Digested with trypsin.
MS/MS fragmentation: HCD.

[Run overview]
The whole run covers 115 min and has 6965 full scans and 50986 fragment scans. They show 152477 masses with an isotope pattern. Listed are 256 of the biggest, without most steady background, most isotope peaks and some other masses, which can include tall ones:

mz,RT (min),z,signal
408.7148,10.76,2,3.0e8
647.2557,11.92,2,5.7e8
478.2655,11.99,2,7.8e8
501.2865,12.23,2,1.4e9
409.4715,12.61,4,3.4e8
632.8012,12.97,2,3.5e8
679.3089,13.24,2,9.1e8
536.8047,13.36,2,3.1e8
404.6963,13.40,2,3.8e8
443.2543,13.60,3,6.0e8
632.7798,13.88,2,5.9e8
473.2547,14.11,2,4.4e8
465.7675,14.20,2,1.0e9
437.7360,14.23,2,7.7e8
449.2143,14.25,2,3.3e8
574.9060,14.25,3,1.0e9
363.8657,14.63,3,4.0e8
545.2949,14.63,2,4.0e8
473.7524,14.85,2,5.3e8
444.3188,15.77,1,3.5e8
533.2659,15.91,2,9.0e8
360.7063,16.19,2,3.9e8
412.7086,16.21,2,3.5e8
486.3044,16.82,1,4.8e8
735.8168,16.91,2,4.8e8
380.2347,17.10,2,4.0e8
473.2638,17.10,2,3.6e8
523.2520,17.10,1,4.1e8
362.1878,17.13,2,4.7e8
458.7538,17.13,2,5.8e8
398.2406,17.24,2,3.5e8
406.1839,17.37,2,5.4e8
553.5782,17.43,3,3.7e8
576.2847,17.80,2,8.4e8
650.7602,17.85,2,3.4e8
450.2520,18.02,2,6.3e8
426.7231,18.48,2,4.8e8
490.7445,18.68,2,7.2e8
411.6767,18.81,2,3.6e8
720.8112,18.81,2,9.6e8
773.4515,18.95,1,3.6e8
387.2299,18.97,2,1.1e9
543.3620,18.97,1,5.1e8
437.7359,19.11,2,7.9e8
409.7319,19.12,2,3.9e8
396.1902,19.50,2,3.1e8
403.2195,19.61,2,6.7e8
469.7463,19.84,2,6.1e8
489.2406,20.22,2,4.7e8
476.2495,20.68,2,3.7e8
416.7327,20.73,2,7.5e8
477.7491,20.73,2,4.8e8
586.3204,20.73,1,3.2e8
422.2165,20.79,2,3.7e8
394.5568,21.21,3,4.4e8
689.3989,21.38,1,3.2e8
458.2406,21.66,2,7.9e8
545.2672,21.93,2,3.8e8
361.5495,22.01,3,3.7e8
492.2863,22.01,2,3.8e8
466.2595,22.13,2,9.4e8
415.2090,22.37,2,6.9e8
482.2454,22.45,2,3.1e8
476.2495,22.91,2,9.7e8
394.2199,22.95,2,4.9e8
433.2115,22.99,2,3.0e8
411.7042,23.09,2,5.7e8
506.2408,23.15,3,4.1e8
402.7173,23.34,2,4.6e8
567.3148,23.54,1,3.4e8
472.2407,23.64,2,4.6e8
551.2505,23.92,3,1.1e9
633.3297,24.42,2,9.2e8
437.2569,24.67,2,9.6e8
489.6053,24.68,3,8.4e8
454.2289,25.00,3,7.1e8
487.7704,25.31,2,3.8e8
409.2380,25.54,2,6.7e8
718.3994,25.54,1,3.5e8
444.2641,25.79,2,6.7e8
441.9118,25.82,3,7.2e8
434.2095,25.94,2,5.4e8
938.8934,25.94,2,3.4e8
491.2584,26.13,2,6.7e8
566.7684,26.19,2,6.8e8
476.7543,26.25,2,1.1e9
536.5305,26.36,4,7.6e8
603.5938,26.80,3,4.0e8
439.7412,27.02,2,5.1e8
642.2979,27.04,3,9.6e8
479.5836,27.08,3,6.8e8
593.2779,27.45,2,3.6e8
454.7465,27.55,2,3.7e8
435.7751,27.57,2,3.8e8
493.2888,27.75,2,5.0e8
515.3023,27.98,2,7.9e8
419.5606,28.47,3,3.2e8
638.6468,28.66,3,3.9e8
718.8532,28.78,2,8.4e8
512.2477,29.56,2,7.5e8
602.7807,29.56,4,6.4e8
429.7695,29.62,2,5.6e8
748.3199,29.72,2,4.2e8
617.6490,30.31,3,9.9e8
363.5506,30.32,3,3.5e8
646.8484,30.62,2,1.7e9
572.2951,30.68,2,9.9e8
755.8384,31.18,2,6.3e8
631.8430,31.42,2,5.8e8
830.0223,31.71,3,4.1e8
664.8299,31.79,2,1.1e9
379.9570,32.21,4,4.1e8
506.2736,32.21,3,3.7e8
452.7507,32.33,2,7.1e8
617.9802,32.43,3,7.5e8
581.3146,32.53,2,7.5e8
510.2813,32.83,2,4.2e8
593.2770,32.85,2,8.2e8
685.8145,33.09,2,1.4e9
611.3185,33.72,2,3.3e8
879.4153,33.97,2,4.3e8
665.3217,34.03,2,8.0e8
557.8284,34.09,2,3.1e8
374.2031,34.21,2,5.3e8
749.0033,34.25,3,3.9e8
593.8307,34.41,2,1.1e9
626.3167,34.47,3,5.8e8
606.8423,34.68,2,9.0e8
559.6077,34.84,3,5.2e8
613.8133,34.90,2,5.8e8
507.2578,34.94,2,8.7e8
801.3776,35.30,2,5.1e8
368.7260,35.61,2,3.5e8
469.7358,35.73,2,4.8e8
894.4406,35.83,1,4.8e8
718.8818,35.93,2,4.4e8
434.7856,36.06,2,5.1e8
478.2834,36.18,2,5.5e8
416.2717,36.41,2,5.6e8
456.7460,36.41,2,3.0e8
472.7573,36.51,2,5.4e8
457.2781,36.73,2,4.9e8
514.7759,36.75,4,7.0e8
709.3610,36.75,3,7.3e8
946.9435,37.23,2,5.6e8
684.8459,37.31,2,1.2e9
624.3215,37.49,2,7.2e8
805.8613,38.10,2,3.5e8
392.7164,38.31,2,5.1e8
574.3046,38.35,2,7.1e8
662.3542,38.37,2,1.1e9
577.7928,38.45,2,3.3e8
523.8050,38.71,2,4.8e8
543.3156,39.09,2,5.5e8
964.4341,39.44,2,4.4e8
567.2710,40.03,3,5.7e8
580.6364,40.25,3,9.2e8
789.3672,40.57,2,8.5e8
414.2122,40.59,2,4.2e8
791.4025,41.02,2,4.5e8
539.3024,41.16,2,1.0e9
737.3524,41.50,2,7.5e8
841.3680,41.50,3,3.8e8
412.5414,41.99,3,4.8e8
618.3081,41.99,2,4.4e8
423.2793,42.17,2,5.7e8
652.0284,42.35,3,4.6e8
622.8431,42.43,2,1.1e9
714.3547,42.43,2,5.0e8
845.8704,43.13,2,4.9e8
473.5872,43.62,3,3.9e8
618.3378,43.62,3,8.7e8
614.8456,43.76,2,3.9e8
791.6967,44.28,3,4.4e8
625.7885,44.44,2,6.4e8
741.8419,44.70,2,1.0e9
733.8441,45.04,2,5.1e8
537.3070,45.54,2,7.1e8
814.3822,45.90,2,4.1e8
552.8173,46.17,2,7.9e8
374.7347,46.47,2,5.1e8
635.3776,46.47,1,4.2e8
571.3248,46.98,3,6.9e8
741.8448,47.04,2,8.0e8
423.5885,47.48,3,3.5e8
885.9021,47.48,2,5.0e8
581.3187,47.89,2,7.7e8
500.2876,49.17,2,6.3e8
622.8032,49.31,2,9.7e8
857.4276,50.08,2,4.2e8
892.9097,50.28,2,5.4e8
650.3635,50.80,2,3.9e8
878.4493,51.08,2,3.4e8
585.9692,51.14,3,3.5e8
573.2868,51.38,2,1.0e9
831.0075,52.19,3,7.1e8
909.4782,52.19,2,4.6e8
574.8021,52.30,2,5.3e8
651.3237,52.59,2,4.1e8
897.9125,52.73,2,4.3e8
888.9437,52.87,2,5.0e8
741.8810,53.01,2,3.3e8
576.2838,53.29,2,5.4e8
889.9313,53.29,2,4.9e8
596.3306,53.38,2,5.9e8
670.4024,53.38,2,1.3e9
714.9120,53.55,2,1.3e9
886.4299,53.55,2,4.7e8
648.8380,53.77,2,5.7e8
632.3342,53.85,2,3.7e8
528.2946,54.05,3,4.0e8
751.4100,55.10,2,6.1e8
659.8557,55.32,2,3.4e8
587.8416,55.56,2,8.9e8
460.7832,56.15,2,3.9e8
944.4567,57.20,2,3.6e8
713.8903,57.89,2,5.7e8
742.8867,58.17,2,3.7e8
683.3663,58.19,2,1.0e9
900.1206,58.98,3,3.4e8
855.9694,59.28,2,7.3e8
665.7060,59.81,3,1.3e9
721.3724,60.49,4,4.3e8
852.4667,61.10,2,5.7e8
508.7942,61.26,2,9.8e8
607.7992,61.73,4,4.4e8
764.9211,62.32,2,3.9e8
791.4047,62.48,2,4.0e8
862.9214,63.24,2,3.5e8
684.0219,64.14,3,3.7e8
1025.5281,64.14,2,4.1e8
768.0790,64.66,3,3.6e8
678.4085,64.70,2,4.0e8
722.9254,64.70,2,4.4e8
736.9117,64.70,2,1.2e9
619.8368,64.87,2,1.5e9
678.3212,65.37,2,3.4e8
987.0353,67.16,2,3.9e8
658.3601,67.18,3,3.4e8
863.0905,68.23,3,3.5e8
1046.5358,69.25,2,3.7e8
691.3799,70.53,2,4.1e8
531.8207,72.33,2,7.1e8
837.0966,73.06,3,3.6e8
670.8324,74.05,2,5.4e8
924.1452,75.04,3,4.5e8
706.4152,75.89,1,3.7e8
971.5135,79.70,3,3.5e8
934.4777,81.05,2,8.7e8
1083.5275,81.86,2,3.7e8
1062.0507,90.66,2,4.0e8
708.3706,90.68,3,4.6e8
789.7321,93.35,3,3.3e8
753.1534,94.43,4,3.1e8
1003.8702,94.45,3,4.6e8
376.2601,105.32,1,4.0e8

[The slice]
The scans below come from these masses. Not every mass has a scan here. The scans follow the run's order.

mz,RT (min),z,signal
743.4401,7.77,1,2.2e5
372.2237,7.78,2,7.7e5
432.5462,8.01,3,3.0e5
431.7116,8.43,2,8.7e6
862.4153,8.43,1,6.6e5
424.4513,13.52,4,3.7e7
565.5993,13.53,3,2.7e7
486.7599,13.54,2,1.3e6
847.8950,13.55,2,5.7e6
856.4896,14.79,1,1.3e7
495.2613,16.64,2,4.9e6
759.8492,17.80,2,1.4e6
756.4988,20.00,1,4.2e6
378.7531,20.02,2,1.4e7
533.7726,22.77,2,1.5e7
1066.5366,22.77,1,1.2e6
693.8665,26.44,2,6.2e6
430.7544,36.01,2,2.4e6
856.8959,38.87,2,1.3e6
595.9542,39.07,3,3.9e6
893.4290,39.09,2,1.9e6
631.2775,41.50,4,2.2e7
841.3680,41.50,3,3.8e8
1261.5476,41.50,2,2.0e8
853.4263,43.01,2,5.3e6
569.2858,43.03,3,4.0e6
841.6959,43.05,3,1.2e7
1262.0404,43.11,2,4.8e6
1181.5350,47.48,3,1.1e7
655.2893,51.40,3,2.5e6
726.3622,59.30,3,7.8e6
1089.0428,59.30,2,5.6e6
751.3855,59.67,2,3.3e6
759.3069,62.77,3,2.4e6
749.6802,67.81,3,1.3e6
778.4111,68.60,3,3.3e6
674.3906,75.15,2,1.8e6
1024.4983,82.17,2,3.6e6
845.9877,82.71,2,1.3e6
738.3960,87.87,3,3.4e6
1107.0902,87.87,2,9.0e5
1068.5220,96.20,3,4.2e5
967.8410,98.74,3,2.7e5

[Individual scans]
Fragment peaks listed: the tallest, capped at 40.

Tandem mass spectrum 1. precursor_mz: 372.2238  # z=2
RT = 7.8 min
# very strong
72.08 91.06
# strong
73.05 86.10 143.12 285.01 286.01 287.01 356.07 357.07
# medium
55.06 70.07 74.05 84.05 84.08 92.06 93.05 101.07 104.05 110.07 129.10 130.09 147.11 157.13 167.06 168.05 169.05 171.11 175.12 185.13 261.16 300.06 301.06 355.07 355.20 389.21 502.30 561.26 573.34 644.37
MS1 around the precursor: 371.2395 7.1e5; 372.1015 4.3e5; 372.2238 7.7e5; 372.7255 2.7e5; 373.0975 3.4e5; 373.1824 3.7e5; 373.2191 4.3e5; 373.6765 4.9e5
Top hit: VAAIQNK - 99%
Peak annotations: imm V at 72.08, imm Q-NH3 at 84.05, imm K-NH3 at 84.08, imm L/I at 86.10, imm Q at 101.07, y(1)-H2O at 129.10, y(1)-NH3 at 130.09, a(2) at 143.12, y(1) at 147.11, b(2) at 171.11, y(2) at 261.16, y(3) at 389.21, y(4) at 502.30, y(5) at 573.34, y(6) at 644.37

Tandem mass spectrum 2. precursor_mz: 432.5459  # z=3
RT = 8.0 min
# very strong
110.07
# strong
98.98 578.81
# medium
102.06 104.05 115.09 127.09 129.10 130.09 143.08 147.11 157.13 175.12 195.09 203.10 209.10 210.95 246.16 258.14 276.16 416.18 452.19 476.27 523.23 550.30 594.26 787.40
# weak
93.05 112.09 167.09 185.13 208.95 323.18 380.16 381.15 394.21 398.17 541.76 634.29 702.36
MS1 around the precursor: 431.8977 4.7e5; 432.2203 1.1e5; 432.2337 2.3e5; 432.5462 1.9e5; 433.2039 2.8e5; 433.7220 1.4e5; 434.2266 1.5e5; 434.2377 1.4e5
Top hit: AAAHQDPETVEK - 99%
Peak annotations: imm E at 102.06, imm H at 110.07, a(2) at 115.09, y(1)-H2O at 129.10, y(1)-NH3 at 130.09, b(2) at 143.08, y(1) at 147.11, int(AH) at 209.10, y(2)-H2O at 258.14, y(2) at 276.16, int(HQD) at 381.15, int(AHQD) at 452.19, y(4) at 476.27, y(9)++ at 541.76, b(6) at 594.26, y(6) at 702.36

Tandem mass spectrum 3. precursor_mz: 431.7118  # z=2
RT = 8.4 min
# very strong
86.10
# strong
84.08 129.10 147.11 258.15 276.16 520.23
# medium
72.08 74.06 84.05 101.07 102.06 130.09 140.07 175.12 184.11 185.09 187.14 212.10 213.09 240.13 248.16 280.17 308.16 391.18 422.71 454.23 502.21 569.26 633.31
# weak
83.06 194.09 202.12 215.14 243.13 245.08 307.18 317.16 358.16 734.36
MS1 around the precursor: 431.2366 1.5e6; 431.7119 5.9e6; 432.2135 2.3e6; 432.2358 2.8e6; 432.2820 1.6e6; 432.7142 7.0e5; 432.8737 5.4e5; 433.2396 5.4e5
Top hit: QTIEDEK - 99%
Peak annotations: imm T at 74.06, imm E-H2O at 84.05, imm K-NH3 at 84.08, imm L/I at 86.10, a(1) at 101.07, imm E at 102.06, y(1)-H2O at 129.10, y(1)-NH3 at 130.09, y(1) at 147.11, int(TI-CO) at 187.14, a(2) at 202.12, b(2)-H2O at 212.10, b(2)-NH3 at 213.09, int(TI) at 215.14, int(IE) at 243.13, int(ED) at 245.08, y(2)-H2O at 258.15, y(2) at 276.16, y(5)++ at 317.16, int(IED) at 358.16, y(3) at 391.18, prec-H2O++ at 422.71, b(4)-H2O at 454.23, y(4)-H2O at 502.21, y(4) at 520.23, b(5)-H2O at 569.26, y(5) at 633.31, y(6) at 734.36

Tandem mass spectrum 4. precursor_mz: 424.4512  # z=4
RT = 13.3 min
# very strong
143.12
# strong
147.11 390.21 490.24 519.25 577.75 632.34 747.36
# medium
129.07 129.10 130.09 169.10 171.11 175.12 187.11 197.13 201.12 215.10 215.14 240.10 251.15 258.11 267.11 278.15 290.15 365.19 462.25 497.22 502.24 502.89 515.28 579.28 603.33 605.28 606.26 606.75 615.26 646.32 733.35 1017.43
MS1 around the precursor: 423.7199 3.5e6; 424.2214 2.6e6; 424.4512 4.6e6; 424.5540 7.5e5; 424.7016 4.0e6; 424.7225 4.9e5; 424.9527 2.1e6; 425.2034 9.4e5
Top hit: AVEQLHEEQEHSMK - 99%
Peak annotations: y(1)-H2O at 129.10, y(1)-NH3 at 130.09, a(2) at 143.12, y(1) at 147.11, b(2) at 171.11, y(2) at 278.15, y(3) at 365.19, y(4) at 502.24, y(9)++ at 577.75, y(8) at 1017.43

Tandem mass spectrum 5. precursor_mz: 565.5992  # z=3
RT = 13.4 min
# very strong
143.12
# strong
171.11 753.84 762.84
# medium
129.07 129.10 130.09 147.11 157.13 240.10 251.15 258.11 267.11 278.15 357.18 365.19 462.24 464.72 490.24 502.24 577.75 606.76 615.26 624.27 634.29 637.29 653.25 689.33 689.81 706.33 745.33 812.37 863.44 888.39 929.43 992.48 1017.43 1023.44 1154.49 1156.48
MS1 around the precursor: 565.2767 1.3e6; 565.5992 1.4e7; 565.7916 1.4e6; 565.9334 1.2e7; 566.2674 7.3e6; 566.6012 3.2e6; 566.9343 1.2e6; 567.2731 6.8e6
The same neutral mass as scan 4, in a different charge state and at about the same time. The peaks in common include scan 4's b(2), y(1), y(2), y(3), y(4), y(8) and y(9)++.
Top hit: AVEQLHEEQEHSMK - 99%
Peak annotations: y(1)-H2O at 129.10, y(1)-NH3 at 130.09, a(2) at 143.12, y(1) at 147.11, b(2) at 171.11, int(EQ-H2O) at 240.10, int(LH) at 251.15, int(EQ) at 258.11, int(HE) at 267.11, y(2) at 278.15, int(VEQ) at 357.18, y(3) at 365.19, y(4) at 502.24, y(9)++ at 577.75, y(10)++ at 634.29, y(11)-NH3++ at 689.81, y(12)-H2O++ at 753.84, y(12)++ at 762.84, y(13)++ at 812.37, y(7) at 888.39, y(8) at 1017.43, y(9) at 1154.49

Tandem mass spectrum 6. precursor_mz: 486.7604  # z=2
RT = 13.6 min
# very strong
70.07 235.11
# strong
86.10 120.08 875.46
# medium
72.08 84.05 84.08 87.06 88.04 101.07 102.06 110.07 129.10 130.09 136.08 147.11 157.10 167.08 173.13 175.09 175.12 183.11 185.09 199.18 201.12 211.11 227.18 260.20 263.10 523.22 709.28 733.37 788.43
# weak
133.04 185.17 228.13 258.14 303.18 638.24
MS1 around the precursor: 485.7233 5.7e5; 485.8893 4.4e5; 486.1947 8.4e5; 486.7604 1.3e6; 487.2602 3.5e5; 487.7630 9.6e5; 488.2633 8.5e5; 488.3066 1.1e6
Top hit: PSGTENIVR - 55%
Peak annotations: imm P at 70.07, imm V at 72.08, imm E-H2O at 84.05, imm L/I at 86.10, imm N at 87.06, imm E at 102.06, a(2) at 157.10, b(2)-H2O at 167.08, y(1) at 175.12, b(2) at 185.09, y(7) at 788.43, y(8) at 875.46

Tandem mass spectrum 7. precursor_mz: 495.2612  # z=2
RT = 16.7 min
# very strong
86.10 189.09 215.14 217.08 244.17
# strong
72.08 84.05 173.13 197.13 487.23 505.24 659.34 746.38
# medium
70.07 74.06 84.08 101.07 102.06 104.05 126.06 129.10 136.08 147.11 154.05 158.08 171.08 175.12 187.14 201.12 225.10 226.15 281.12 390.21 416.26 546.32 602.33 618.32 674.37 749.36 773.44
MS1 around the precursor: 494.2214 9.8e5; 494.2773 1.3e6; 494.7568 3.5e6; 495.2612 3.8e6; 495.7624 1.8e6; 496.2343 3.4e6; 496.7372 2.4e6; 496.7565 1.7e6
Top hit: SEVTTIDPK - 99%
Peak annotations: imm P at 70.07, imm V at 72.08, imm T at 74.06, imm E-H2O at 84.05, imm K-NH3 at 84.08, imm L/I at 86.10, imm E at 102.06, y(1)-H2O at 129.10, y(1) at 147.11, a(2) at 189.09, b(2) at 217.08, y(2)-H2O at 226.15, y(2) at 244.17, y(6) at 674.37, y(7) at 773.44

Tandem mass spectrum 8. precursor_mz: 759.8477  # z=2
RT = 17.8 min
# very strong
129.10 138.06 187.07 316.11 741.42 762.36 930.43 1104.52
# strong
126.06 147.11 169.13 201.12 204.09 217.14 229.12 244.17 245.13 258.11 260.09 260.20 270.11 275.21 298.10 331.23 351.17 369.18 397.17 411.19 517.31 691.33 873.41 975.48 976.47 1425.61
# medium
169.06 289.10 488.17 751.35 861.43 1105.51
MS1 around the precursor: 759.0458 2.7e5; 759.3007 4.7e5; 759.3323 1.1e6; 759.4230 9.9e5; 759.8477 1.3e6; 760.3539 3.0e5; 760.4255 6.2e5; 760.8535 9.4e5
Top hit: EGEVENVADDADKK - 99%
Peak annotations: y(1)-H2O at 129.10, y(1) at 147.11, b(2)-H2O at 169.06, b(2) at 187.07, y(2) at 275.21, b(3)-H2O at 298.10, b(3) at 316.11, b(4)-H2O at 397.17, y(6) at 691.33, y(7) at 762.36, y(8) at 861.43, y(9) at 975.48, y(10) at 1104.52

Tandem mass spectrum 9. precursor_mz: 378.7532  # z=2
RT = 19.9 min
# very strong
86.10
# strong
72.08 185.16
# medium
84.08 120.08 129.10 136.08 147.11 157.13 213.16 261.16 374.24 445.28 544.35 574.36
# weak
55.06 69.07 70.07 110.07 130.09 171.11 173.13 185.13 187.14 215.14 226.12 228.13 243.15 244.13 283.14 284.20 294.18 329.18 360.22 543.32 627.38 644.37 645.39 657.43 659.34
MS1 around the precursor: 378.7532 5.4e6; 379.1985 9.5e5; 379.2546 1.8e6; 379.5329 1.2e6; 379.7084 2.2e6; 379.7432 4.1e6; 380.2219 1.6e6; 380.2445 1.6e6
Top hit: VIVAINK - 90%
Peak annotations: imm V at 72.08, imm K-NH3 at 84.08, imm L/I at 86.10, y(1)-H2O at 129.10, y(1)-NH3 at 130.09, y(1) at 147.11, int(AI-CO) at 157.13, int(VA) at 171.11, int(AI) at 185.13, a(2) at 185.16, b(2) at 213.16, int(IN) at 228.13, y(2)-H2O at 243.15, y(2)-NH3 at 244.13, y(2) at 261.16, int(IVA) at 284.20, y(3) at 374.24, y(4) at 445.28, y(5) at 544.35, y(6) at 657.43

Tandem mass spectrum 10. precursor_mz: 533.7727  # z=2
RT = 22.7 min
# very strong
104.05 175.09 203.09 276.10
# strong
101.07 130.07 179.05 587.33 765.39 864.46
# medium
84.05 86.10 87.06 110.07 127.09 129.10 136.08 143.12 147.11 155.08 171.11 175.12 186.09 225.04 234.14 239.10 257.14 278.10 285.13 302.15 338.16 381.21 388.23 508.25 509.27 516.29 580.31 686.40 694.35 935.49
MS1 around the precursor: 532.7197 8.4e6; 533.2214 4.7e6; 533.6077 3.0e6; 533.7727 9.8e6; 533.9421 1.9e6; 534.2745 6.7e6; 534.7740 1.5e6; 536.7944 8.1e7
Top hit: MAVANAQFSK - 99%
Peak annotations: imm Q-NH3 at 84.05, imm N at 87.06, imm Q at 101.07, imm M at 104.05, y(1)-H2O at 129.10, int(AV-CO) at 143.12, y(1) at 147.11, int(AV) at 171.11, a(2) at 175.09, int(AN) at 186.09, b(2) at 203.09, y(2) at 234.14, b(3) at 302.15, y(3) at 381.21, y(4) at 509.27, y(5) at 580.31, y(6) at 694.35, y(7) at 765.39, y(8) at 864.46, y(9) at 935.49

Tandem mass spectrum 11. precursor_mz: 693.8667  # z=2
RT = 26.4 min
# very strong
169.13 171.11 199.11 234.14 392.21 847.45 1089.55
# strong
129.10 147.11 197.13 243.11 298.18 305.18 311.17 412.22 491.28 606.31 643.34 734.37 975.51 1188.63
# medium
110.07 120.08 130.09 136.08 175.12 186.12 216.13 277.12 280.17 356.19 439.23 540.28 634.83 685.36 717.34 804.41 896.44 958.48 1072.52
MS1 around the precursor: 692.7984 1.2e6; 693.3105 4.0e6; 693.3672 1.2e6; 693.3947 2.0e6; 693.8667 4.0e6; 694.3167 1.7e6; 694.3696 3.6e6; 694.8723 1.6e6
Top hit: TPVNQLQDVSASK - 99%
Peak annotations: y(1)-H2O at 129.10, y(1)-NH3 at 130.09, y(1) at 147.11, int(PV-CO) at 169.13, a(2) at 171.11, int(PV) at 197.13, b(2) at 199.11, y(2)-H2O at 216.13, y(2) at 234.14, int(NQ) at 243.11, b(3)-H2O at 280.17, b(3) at 298.18, y(3) at 305.18, int(PVN) at 311.17, int(NQL) at 356.19, y(4) at 392.21, b(4) at 412.22, int(PVNQ) at 439.23, y(5) at 491.28, b(5) at 540.28, y(6) at 606.31, y(12)-NH3++ at 634.83, y(12)++ at 643.34, prec-NH3++ at 685.36, y(7)-NH3 at 717.34, y(7) at 734.37, y(8) at 847.45, y(9)-NH3 at 958.48, y(9) at 975.51, y(10)-NH3 at 1072.52, y(10) at 1089.55, y(11) at 1188.63

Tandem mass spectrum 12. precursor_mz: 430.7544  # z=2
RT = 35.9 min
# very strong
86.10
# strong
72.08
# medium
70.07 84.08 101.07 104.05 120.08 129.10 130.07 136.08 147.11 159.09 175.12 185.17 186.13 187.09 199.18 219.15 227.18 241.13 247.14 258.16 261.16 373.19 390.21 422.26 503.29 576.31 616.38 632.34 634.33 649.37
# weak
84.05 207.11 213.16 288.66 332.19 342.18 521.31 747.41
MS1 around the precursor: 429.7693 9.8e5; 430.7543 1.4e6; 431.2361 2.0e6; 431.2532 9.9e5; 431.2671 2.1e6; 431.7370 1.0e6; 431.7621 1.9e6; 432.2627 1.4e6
Top hit: LIMKNNK - 40%; or ILMKNNK - 40%
Leucine and isoleucine cannot be told apart here.
Peak annotations, assuming the first: imm K-NH3 at 84.08, imm L/I at 86.10, imm M at 104.05, y(1)-H2O at 129.10, y(1) at 147.11, a(2) at 199.18, b(2) at 227.18, y(2) at 261.16, y(4) at 503.29, y(5) at 634.33, y(6) at 747.41

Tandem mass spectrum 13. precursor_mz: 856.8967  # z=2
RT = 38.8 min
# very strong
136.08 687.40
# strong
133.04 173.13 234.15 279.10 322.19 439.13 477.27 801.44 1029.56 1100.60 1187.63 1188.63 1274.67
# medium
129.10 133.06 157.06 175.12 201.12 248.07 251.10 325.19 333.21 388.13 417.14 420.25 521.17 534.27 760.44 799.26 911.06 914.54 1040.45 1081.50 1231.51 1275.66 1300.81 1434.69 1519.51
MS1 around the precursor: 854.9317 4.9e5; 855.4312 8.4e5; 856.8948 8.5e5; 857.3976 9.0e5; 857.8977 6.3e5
Top hit: YDC[Carbamidomethyl]SSADINPIGSVSK - 99%
Peak annotations: y(1)-H2O at 129.10, imm C(cam) at 133.04, imm Y at 136.08, y(2) at 234.15, int(C[Carbamidomethyl]S) at 248.07, a(2) at 251.10, b(2) at 279.10, int(INP) at 325.19, y(3) at 333.21, y(4) at 420.25, b(3) at 439.13, y(5) at 477.27, y(7) at 687.40, b(7) at 799.26, y(8) at 801.44, y(9) at 914.54, y(10) at 1029.56, y(11) at 1100.60, y(12) at 1187.63, y(12) M+1 at 1188.63, y(13) at 1274.67, y(14) at 1434.69

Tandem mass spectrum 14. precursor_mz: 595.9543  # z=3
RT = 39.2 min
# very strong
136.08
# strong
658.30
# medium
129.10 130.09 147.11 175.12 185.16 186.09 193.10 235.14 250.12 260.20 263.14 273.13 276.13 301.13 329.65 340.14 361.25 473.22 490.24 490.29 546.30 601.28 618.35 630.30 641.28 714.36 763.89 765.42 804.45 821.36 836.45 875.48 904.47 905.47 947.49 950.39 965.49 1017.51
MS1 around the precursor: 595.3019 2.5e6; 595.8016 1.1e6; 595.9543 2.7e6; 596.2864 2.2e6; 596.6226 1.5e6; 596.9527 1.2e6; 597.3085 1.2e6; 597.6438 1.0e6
Top hit: HYTAQGYEAFQETLK - 99%
Peak annotations: y(1)-H2O at 129.10, y(1)-NH3 at 130.09, imm Y at 136.08, y(1) at 147.11, int(QG) at 186.09, y(2) at 260.20, a(2) at 273.13, int(FQ) at 276.13, b(2) at 301.13, b(6)++ at 329.65, y(3) at 361.25, b(4) at 473.22, y(4) at 490.29, b(5) at 601.28, y(5) at 618.35, a(6) at 630.30, b(6)-NH3 at 641.28, b(6) at 658.30, y(6) at 765.42, b(7) at 821.36, y(7) at 836.45, y(8)-H2O at 947.49, b(8) at 950.39, y(8) at 965.49

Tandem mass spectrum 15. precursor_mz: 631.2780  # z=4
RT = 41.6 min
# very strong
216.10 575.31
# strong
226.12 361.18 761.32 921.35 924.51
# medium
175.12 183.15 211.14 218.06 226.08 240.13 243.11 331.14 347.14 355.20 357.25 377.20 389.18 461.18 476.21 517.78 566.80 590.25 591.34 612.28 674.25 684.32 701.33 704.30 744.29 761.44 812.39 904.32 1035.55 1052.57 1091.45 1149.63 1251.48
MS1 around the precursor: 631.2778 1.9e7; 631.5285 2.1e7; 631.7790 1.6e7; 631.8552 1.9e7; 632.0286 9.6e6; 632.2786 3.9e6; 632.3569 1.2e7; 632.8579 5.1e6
Top hit: TNMPSVASQNQLC[Carbamidomethyl]GLC[Carbamidomethyl]GNNDGER - 99%
Peak annotations: y(1) at 175.12, b(2) at 216.10, int(C[Carbamidomethyl]G) at 218.06, int(QN) at 243.11, int(LC[Carbamidomethyl]G) at 331.14, b(3) at 347.14, int(PSVA) at 355.20, y(3) at 361.18, y(8)++ at 461.18, y(4) at 476.21, y(5) at 590.25, b(6)-H2O at 612.28, b(7) at 701.33, y(6) at 704.30, y(7)-NH3 at 744.29, y(7) at 761.32, y(8)-NH3 at 904.32, y(8) at 921.35, y(10) at 1091.45, y(11) at 1251.48
Probable co-eluting peptide: IPQYGITLTEK (2+, m/z 631.85): b(2) at 211.14, y(3) at 377.20, y(5) at 591.34, y(7) at 761.44, y(8) at 924.51, y(9) at 1052.57

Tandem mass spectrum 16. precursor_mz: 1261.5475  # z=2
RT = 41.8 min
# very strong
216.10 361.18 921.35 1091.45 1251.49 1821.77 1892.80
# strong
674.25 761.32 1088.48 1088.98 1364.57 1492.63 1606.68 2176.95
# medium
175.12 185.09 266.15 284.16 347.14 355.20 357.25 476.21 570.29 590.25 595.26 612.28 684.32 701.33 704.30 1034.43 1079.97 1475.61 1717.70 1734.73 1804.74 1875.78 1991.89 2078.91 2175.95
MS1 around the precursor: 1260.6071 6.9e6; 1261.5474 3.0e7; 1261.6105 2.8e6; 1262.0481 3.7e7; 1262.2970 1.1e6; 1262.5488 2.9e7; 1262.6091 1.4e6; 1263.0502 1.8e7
Same neutral mass as scan 15, at another charge and at about the same time. The peaks in common include that scan's y(3), y(4), y(5), y(6), y(7), y(8), y(10) and y(11).
Top hit: TNMPSVASQNQLC[Carbamidomethyl]GLC[Carbamidomethyl]GNNDGER - 99%
Peak annotations: y(1) at 175.12, int(PS) at 185.09, b(2) at 216.10, int(PSV-H2O) at 266.15, int(PSV) at 284.16, b(3) at 347.14, int(PSVA) at 355.20, y(3) at 361.18, y(4) at 476.21, int(PSVASQ) at 570.29, y(5) at 590.25, b(6)-H2O at 612.28, b(7) at 701.33, y(6) at 704.30, y(7) at 761.32, y(8) at 921.35, y(9) at 1034.43, y(20)-NH3++ at 1079.97, y(20)++ at 1088.48, y(20)++ M+1 at 1088.98, y(10) at 1091.45, y(11) at 1251.49, y(12) at 1364.57, y(13)-NH3 at 1475.61, y(13) at 1492.63, y(14) at 1606.68, y(15)-NH3 at 1717.70, y(15) at 1734.73, y(16)-NH3 at 1804.74, y(16) at 1821.77, y(17)-NH3 at 1875.78, y(17) at 1892.80, y(19) at 2078.91, y(20) at 2175.95, y(20) M+1 at 2176.95

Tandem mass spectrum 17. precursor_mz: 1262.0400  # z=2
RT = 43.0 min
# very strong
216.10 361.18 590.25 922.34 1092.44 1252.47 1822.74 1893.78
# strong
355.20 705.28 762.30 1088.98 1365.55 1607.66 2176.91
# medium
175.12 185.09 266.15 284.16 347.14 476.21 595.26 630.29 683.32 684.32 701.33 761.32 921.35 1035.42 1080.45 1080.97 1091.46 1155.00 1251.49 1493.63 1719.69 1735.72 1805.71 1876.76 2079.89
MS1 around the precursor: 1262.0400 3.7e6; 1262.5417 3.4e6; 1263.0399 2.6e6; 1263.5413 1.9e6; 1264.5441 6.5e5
Compared with scan 15, the neutral mass is about 0.98 Da heavier. The peaks in common include that scan's b(2), b(3), b(7), y(1), y(3), y(4) and y(5). Moved by the same mass: scan 15's y(6) to 705.28, y(7) to 762.30, y(8) to 922.34, y(10) to 1092.44, y(11) to 1252.47.
Top hit: TNMPSVASQNQLC[Carbamidomethyl]GLC[Carbamidomethyl]GN[Deamidated]NDGER - 95%
Peak annotations: y(1) at 175.12, int(PS) at 185.09, b(2) at 216.10, int(PSV-H2O) at 266.15, int(PSV) at 284.16, b(3) at 347.14, int(PSVA) at 355.20, y(3) at 361.18, y(4) at 476.21, y(5) at 590.25, b(6) at 630.29, b(7)-H2O at 683.32, b(7) at 701.33, y(6) at 705.28, y(7) at 762.30, y(8) at 922.34, y(9) at 1035.42, y(20)-NH3++ at 1080.45, y(20)++ at 1088.98, y(10) at 1092.44, y(11) at 1252.47, y(12) at 1365.55, y(14) at 1607.66, y(15) at 1735.72, y(16)-NH3 at 1805.71, y(16) at 1822.74, y(17)-NH3 at 1876.76, y(17) at 1893.78, y(19) at 2079.89

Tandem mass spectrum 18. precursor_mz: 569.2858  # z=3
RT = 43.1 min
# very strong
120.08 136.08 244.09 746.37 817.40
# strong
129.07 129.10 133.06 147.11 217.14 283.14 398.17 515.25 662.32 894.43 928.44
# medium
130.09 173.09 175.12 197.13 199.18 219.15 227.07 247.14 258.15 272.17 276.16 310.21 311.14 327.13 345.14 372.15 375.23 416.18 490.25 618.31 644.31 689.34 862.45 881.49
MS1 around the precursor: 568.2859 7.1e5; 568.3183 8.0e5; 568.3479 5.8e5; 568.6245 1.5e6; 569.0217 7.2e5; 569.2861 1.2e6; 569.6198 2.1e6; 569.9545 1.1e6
Top hit: DQTAVFVQAGAQDVEK - 99%
Peak annotations: imm F at 120.08, int(AG) at 129.07, y(1)-H2O at 129.10, y(1)-NH3 at 130.09, y(1) at 147.11, int(TA) at 173.09, int(VF-CO) at 219.15, b(2)-NH3 at 227.07, b(2) at 244.09, int(VF) at 247.14, y(2)-H2O at 258.15, y(2) at 276.16, b(3)-H2O at 327.13, b(3) at 345.14, int(GAQD) at 372.15, y(3) at 375.23, b(4)-H2O at 398.17, b(4) at 416.18, y(4) at 490.25, b(5) at 515.25, y(5) at 618.31, b(6)-H2O at 644.31, b(6) at 662.32, y(6) at 689.34, y(7) at 746.37, y(8) at 817.40, y(9)-NH3 at 928.44

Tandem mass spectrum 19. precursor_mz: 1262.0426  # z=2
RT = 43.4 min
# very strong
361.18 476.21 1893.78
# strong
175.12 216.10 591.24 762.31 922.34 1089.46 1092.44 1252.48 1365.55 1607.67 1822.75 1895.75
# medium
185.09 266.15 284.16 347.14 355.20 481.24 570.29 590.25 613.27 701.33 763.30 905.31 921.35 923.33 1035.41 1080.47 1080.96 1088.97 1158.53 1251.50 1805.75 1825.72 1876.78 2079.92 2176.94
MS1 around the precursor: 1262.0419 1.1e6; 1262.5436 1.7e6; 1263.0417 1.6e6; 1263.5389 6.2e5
The same precursor as scan 17 and at about the same time. The peaks in common include that scan's y(8), y(10), y(11), y(12), y(14), y(16), y(17) and y(20)++.
Top hit: TNMPSVASQNQLC[Carbamidomethyl]GLC[Carbamidomethyl]GN[Deamidated]NDGER - 55%; or TNMPSVASQNQLC[Carbamidomethyl]GLC[Carbamidomethyl]GNN[Deamidated]DGER - 40%
The site of the modification is ambiguous.
Peak annotations, assuming the first: y(1) at 175.12, int(PS) at 185.09, b(2) at 216.10, int(PSV-H2O) at 266.15, int(PSV) at 284.16, b(3) at 347.14, int(PSVA) at 355.20, y(3) at 361.18, y(4) at 476.21, int(PSVASQ) at 570.29, y(5) at 590.25, b(6)-NH3 at 613.27, b(7) at 701.33, y(7) at 762.31, y(8)-NH3 at 905.31, y(8) at 922.34, y(20)++ at 1088.97, y(20)++ M+1 at 1089.46, y(10) at 1092.44, y(11) at 1252.48, y(12) at 1365.55, y(14) at 1607.67, y(16) at 1822.75, y(17) at 1893.78, y(20) at 2176.94

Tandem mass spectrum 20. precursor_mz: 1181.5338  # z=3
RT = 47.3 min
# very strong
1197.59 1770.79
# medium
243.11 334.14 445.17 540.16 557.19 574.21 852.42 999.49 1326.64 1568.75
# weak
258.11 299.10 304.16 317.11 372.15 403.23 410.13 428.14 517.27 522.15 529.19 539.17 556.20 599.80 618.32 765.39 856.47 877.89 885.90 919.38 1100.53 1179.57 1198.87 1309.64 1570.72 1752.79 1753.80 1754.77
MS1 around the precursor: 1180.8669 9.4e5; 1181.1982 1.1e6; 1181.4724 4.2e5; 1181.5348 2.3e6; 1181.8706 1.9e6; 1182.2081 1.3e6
Top hit: none found

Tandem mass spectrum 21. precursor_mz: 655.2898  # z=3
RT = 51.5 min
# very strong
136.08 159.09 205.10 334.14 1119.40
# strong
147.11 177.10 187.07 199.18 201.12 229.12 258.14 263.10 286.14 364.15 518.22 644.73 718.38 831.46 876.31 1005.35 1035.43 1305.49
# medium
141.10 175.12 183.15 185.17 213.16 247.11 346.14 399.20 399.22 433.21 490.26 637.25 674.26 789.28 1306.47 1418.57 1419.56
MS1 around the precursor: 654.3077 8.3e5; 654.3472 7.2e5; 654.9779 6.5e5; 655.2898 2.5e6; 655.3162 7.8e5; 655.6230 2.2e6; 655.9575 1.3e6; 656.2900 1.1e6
Top hit: FGEVILWNESDC[Carbamidomethyl]DHDK - 99%
Peak annotations: y(1) at 147.11, imm W at 159.09, a(2) at 177.10, int(VI-CO) at 185.17, int(GE) at 187.07, int(EV-CO) at 201.12, b(2) at 205.10, int(VI) at 213.16, int(EV) at 229.12, int(GEV) at 286.14, b(3) at 334.14, y(3) at 399.20, b(4) at 433.21, y(10)-NH3++ at 644.73, y(5) at 674.26, y(6) at 789.28, y(7) at 876.31, y(8) at 1005.35, y(9) at 1119.40, y(10) at 1305.49, y(11) at 1418.57
Probable co-eluting peptide: FDTLIDLSQQK (2+, m/z 654.35): b(2) at 263.10, b(3) at 364.15, y(4) at 490.26, y(6) at 718.38, y(7) at 831.46

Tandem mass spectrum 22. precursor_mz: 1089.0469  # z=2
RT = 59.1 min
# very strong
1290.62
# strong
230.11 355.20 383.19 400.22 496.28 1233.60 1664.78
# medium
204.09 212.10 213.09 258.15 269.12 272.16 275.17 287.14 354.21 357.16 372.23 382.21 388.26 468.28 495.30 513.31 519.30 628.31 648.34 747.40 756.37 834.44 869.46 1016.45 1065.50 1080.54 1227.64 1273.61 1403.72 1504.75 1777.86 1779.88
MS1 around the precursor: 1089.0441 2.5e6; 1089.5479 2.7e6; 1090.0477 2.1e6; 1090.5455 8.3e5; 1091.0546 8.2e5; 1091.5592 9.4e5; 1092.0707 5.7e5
Top hit: QTGIIC[Carbamidomethyl]TIGPAC[Carbamidomethyl]ASVEMLQK - 99%
Peak annotations: b(2)-H2O at 212.10, b(2)-NH3 at 213.09, b(2) at 230.11, y(2)-NH3 at 258.15, b(3)-H2O at 269.12, int(TGI) at 272.16, y(2) at 275.17, b(3) at 287.14, a(4) at 372.23, b(4)-H2O at 382.21, b(4)-NH3 at 383.19, y(3) at 388.26, b(4) at 400.22, b(5)-H2O at 495.30, b(5)-NH3 at 496.28, b(5) at 513.31, y(4) at 519.30, y(5) at 648.34, y(6) at 747.40, b(7)-H2O at 756.37, y(7) at 834.44, b(8)-H2O at 869.46, y(9) at 1065.50, prec-NH3++ at 1080.54, y(11) at 1233.60, y(12) at 1290.62, y(13) at 1403.72, y(14) at 1504.75, y(15) at 1664.78, y(16) at 1777.86

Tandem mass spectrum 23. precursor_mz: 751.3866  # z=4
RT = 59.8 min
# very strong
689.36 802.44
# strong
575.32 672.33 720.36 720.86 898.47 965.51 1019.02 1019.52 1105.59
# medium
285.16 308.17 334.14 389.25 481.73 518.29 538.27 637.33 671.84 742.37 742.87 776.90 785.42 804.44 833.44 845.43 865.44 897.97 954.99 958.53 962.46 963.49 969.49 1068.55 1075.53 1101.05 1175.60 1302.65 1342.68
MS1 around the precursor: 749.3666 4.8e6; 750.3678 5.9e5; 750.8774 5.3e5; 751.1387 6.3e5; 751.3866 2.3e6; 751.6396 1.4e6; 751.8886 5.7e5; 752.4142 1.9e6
Top hit: LGHPHEYGALVQHIIENQYLNGETIR at M+1 - 45%; or LGHPHEYGALVQHIIENQ[Deamidated]YLNGETIR - 35%; or LGHPHEYGALVQHIIEN[Deamidated]QYLNGETIR - 20%
A deamidated peptide is hard to tell from a heavier isotope of the unmodified one.
Peak annotations, assuming the first: int(LNG) at 285.16, b(3) at 308.17, y(3) at 389.25, b(9)++ at 481.73, y(4) at 518.29, b(10)++ at 538.27, y(5) at 575.32, y(6)-NH3 at 672.33, y(6) at 689.36, b(13)++ at 720.36, b(13)++ M+1 at 720.86, b(14)++ at 776.90, y(7)-NH3 at 785.42, y(7) at 802.44, b(15)++ at 833.44, b(16)++ at 897.97, b(16)++ M+1 at 898.47, b(17)++ at 954.99, b(9) at 962.46, y(25)+++ at 963.49, y(8) at 965.51, b(18)++ at 1019.02, b(18)++ M+1 at 1019.52, b(10) at 1075.53, b(12) at 1302.65

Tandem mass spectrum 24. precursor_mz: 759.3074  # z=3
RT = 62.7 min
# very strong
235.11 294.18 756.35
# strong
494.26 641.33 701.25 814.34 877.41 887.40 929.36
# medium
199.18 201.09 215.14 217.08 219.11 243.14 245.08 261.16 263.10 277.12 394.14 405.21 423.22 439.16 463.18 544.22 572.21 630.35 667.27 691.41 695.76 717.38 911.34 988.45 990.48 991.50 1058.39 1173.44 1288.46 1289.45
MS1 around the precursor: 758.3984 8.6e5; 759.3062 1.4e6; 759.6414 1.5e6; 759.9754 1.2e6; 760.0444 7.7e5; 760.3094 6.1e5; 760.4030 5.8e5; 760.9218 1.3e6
Top hit: DFGDHEIDEDDTMDFAEFK - 99%
Peak annotations: int(AE) at 201.09, int(EI-CO) at 215.14, int(DT) at 217.08, int(FA) at 219.11, a(2) at 235.11, int(EI) at 243.14, int(DE) at 245.08, b(2) at 263.10, int(EF) at 277.12, y(2) at 294.18, int(MDF) at 394.14, y(3)-H2O at 405.21, y(3) at 423.22, int(GDHE) at 439.16, int(DFAE) at 463.18, y(4) at 494.26, a(5) at 544.22, b(5) at 572.21, y(5) at 641.33, b(6) at 701.25, y(6) at 756.35, b(7) at 814.34, y(7) at 887.40, b(8)-H2O at 911.34, b(8) at 929.36, y(8) at 988.45, b(9) at 1058.39, b(10) at 1173.44, b(11) at 1288.46

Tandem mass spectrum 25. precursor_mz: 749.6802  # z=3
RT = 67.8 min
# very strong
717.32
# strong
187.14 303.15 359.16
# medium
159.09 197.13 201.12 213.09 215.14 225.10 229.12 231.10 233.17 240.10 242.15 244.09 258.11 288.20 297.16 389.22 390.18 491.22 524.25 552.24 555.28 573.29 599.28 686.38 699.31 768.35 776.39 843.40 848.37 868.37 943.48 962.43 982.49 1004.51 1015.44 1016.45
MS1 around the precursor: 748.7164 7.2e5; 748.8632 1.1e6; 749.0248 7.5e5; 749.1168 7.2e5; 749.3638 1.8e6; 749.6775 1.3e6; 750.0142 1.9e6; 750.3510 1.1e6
Top hit: TITEQIQEVENNMPETSHF - 99%
Peak annotations: a(2) at 187.14, b(2)-H2O at 197.13, int(EV-CO) at 201.12, int(TE-H2O) at 213.09, b(2) at 215.14, int(SH) at 225.10, int(EV) at 229.12, int(TE) at 231.10, int(EQ-H2O) at 240.10, int(QI) at 242.15, int(EN) at 244.09, int(EQ) at 258.11, y(2) at 303.15, y(6)++ at 359.16, y(3) at 390.18, y(4) at 491.22, int(PETSH) at 552.24, b(5)-H2O at 555.28, b(5) at 573.29, b(6) at 686.38, y(6)-H2O at 699.31, y(6) at 717.32, y(7) at 848.37, b(8) at 943.48

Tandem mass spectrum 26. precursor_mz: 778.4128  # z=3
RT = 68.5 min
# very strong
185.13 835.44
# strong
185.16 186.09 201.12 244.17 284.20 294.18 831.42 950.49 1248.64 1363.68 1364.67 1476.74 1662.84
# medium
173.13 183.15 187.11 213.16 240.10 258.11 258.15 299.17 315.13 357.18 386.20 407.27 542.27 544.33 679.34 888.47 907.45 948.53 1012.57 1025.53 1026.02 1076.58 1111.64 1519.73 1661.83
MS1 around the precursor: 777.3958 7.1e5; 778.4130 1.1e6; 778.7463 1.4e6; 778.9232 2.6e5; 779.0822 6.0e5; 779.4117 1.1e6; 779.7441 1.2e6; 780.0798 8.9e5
Top hit: AIVSTSLGQIDGDQIGSFHLFK - 99%
Peak annotations: int(SL-CO) at 173.13, b(2) at 185.13, int(IV-CO) at 185.16, int(GQ) at 186.09, int(VS) at 187.11, int(SL) at 201.12, int(IV) at 213.16, int(SLG) at 258.15, b(3) at 284.20, y(2) at 294.18, int(LGQ) at 299.17, int(QID) at 357.18, int(SLGQ) at 386.20, y(3) at 407.27, y(4) at 544.33, y(15)++ at 831.42, y(7) at 835.44, y(8) at 948.53, y(19)++ at 1025.53, y(9) at 1076.58, y(11) at 1248.64, y(12) at 1363.68, y(12) M+1 at 1364.67, y(13) at 1476.74, y(15) at 1661.83, y(15) M+1 at 1662.84

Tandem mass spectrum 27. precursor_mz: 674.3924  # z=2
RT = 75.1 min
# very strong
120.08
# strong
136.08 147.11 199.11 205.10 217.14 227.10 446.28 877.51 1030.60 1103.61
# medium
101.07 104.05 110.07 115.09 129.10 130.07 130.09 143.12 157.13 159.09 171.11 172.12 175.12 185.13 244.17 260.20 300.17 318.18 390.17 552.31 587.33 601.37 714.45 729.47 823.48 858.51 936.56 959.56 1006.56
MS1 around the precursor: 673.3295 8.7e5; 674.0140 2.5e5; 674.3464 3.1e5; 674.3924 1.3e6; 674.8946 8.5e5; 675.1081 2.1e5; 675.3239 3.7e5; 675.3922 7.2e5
Top hit: FGIATEGLLWLK - 90%
Peak annotations: imm F at 120.08, y(1)-H2O at 129.10, y(1)-NH3 at 130.09, int(GI-CO) at 143.12, y(1) at 147.11, int(IA-CO) at 157.13, imm W at 159.09, int(GI) at 171.11, int(IA) at 185.13, b(2) at 205.10, y(2) at 260.20, b(3)-H2O at 300.17, b(3) at 318.18, y(3) at 446.28, y(6) at 729.47, y(7) at 858.51, y(8) at 959.56, y(9) at 1030.60

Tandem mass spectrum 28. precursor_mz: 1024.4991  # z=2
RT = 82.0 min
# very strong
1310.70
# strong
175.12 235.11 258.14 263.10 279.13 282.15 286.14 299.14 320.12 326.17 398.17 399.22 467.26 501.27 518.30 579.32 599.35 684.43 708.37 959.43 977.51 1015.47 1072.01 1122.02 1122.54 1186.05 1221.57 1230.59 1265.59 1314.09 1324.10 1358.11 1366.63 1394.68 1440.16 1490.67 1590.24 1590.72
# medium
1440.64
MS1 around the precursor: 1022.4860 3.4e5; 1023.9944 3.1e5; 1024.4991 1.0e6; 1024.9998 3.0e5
Top hit: none found

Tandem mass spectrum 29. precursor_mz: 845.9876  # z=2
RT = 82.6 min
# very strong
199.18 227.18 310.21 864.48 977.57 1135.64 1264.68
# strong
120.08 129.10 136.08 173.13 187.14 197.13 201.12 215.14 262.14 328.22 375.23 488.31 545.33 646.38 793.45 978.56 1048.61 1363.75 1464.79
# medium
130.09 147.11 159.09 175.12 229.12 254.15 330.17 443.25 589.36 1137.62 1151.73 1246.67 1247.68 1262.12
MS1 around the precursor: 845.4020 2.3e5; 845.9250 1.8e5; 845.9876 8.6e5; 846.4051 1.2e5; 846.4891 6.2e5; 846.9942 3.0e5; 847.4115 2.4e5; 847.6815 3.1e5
Top hit: LLTVESAIAFGTLLDK - 99%
Peak annotations: imm F at 120.08, y(1)-H2O at 129.10, y(1)-NH3 at 130.09, y(1) at 147.11, int(TV-CO) at 173.13, int(LT-CO) at 187.14, int(LT-H2O) at 197.13, a(2) at 199.18, int(TV) at 201.12, int(LT) at 215.14, b(2) at 227.18, int(VE) at 229.12, y(2) at 262.14, b(3)-H2O at 310.21, b(3) at 328.22, int(TVE) at 330.17, y(3) at 375.23, int(LTVE) at 443.25, y(4) at 488.31, y(5) at 589.36, y(6) at 646.38, y(7) at 793.45, y(8) at 864.48, y(9) at 977.57, y(10) at 1048.61, y(11) at 1135.64, y(12)-H2O at 1246.67, y(12)-H2O M+1 at 1247.68, y(12) at 1264.68, y(13) at 1363.75, y(14) at 1464.79

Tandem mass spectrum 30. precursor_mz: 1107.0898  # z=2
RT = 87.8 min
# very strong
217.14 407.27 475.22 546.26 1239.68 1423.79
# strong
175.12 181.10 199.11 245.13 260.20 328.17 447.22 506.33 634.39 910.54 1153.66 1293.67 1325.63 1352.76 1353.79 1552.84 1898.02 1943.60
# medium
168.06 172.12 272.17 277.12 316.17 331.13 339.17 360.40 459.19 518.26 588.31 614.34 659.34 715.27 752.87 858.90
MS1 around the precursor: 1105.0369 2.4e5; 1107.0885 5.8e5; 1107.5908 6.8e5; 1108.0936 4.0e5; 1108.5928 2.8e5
Top hit: MIAPTFEALSNQYLGAVFLK - 99%
Peak annotations: int(PT-H2O) at 181.10, int(PT) at 199.11, a(2) at 217.14, b(2) at 245.13, y(2) at 260.20, int(FE) at 277.12, b(3) at 316.17, y(3) at 407.27, int(PTFE) at 475.22, y(4) at 506.33, int(PTFEA) at 546.26, y(6) at 634.39, int(PTFEAL) at 659.34, y(8) at 910.54, y(11) at 1239.68, y(12) at 1352.76, y(13) at 1423.79, y(14) at 1552.84, y(17) at 1898.02

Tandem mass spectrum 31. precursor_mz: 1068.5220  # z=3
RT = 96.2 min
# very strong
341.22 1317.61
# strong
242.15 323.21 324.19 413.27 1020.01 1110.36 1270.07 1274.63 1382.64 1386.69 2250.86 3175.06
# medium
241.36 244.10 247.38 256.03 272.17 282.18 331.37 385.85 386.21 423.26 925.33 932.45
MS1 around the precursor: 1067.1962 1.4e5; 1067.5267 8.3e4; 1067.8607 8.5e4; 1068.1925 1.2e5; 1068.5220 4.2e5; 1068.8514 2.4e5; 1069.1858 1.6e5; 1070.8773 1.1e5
Top hit: not identified

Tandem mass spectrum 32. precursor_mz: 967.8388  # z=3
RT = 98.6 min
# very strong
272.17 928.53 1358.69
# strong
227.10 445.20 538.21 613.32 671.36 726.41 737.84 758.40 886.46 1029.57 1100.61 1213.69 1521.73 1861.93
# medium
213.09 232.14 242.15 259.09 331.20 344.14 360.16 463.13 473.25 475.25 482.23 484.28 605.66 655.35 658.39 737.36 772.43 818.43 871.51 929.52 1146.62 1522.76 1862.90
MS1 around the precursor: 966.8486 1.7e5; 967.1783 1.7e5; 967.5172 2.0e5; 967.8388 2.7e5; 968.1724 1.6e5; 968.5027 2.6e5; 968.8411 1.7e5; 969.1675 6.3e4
Top hit: EEIAGLIPAFPEIYPDFLQSPVWNR - 90%
Peak annotations: b(2) at 259.09, int(PDF) at 360.16, y(3) at 475.25, b(5)-H2O at 482.23, b(6) at 613.32, int(PAFPEI) at 655.35, y(5) at 671.36, b(7) at 726.41, y(6) at 758.40, y(7) at 886.46, y(9) at 1146.62, y(11) at 1358.69

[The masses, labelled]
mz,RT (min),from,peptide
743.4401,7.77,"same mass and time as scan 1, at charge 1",VAAIQNK
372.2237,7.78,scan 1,VAAIQNK
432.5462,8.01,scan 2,AAAHQDPETVEK
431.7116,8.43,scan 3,QTIEDEK
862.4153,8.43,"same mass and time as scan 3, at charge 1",QTIEDEK
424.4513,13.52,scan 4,AVEQLHEEQEHSMK
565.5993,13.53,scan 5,AVEQLHEEQEHSMK
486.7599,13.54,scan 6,PSGTENIVR (uncertain)
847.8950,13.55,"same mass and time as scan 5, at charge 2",AVEQLHEEQEHSMK
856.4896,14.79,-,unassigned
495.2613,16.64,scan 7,SEVTTIDPK
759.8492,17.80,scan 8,EGEVENVADDADKK
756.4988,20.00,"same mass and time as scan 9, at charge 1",VIVAINK
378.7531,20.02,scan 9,VIVAINK
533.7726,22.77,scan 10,MAVANAQFSK
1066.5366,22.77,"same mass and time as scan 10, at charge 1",MAVANAQFSK
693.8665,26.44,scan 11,TPVNQLQDVSASK
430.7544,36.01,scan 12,LIMKNNK (I or L uncertain)
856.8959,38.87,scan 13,YDC[Carbamidomethyl]SSADINPIGSVSK
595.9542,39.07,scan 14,HYTAQGYEAFQETLK
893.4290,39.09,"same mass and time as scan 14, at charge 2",HYTAQGYEAFQETLK
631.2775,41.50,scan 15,TNMPSVASQNQLC[Carbamidomethyl]GLC[Carbamidomethyl]GNNDGER
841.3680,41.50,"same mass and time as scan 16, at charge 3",TNMPSVASQNQLC[Carbamidomethyl]GLC[Carbamidomethyl]GNNDGER
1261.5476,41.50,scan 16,TNMPSVASQNQLC[Carbamidomethyl]GLC[Carbamidomethyl]GNNDGER
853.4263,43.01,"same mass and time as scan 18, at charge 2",DQTAVFVQAGAQDVEK
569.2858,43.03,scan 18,DQTAVFVQAGAQDVEK
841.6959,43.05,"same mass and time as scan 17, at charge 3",TNMPSVASQNQLC[Carbamidomethyl]GLC[Carbamidomethyl]GN[Deamidated]NDGER
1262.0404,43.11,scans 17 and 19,TNMPSVASQNQLC[Carbamidomethyl]GLC[Carbamidomethyl]GN[Deamidated]NDGER
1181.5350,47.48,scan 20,unassigned
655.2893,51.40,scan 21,FGEVILWNESDC[Carbamidomethyl]DHDK
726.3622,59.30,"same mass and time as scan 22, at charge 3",QTGIIC[Carbamidomethyl]TIGPAC[Carbamidomethyl]ASVEMLQK
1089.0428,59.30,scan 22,QTGIIC[Carbamidomethyl]TIGPAC[Carbamidomethyl]ASVEMLQK
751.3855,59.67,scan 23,LGHPHEYGALVQHIIENQYLNGETIR at M+1 (uncertain)
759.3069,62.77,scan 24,DFGDHEIDEDDTMDFAEFK
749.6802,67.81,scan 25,TITEQIQEVENNMPETSHF
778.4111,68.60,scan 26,AIVSTSLGQIDGDQIGSFHLFK
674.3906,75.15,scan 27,FGIATEGLLWLK
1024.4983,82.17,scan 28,unassigned
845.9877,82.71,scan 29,LLTVESAIAFGTLLDK
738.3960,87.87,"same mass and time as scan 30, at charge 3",MIAPTFEALSNQYLGAVFLK
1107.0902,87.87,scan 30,MIAPTFEALSNQYLGAVFLK
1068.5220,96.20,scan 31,unassigned
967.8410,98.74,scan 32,EEIAGLIPAFPEIYPDFLQSPVWNR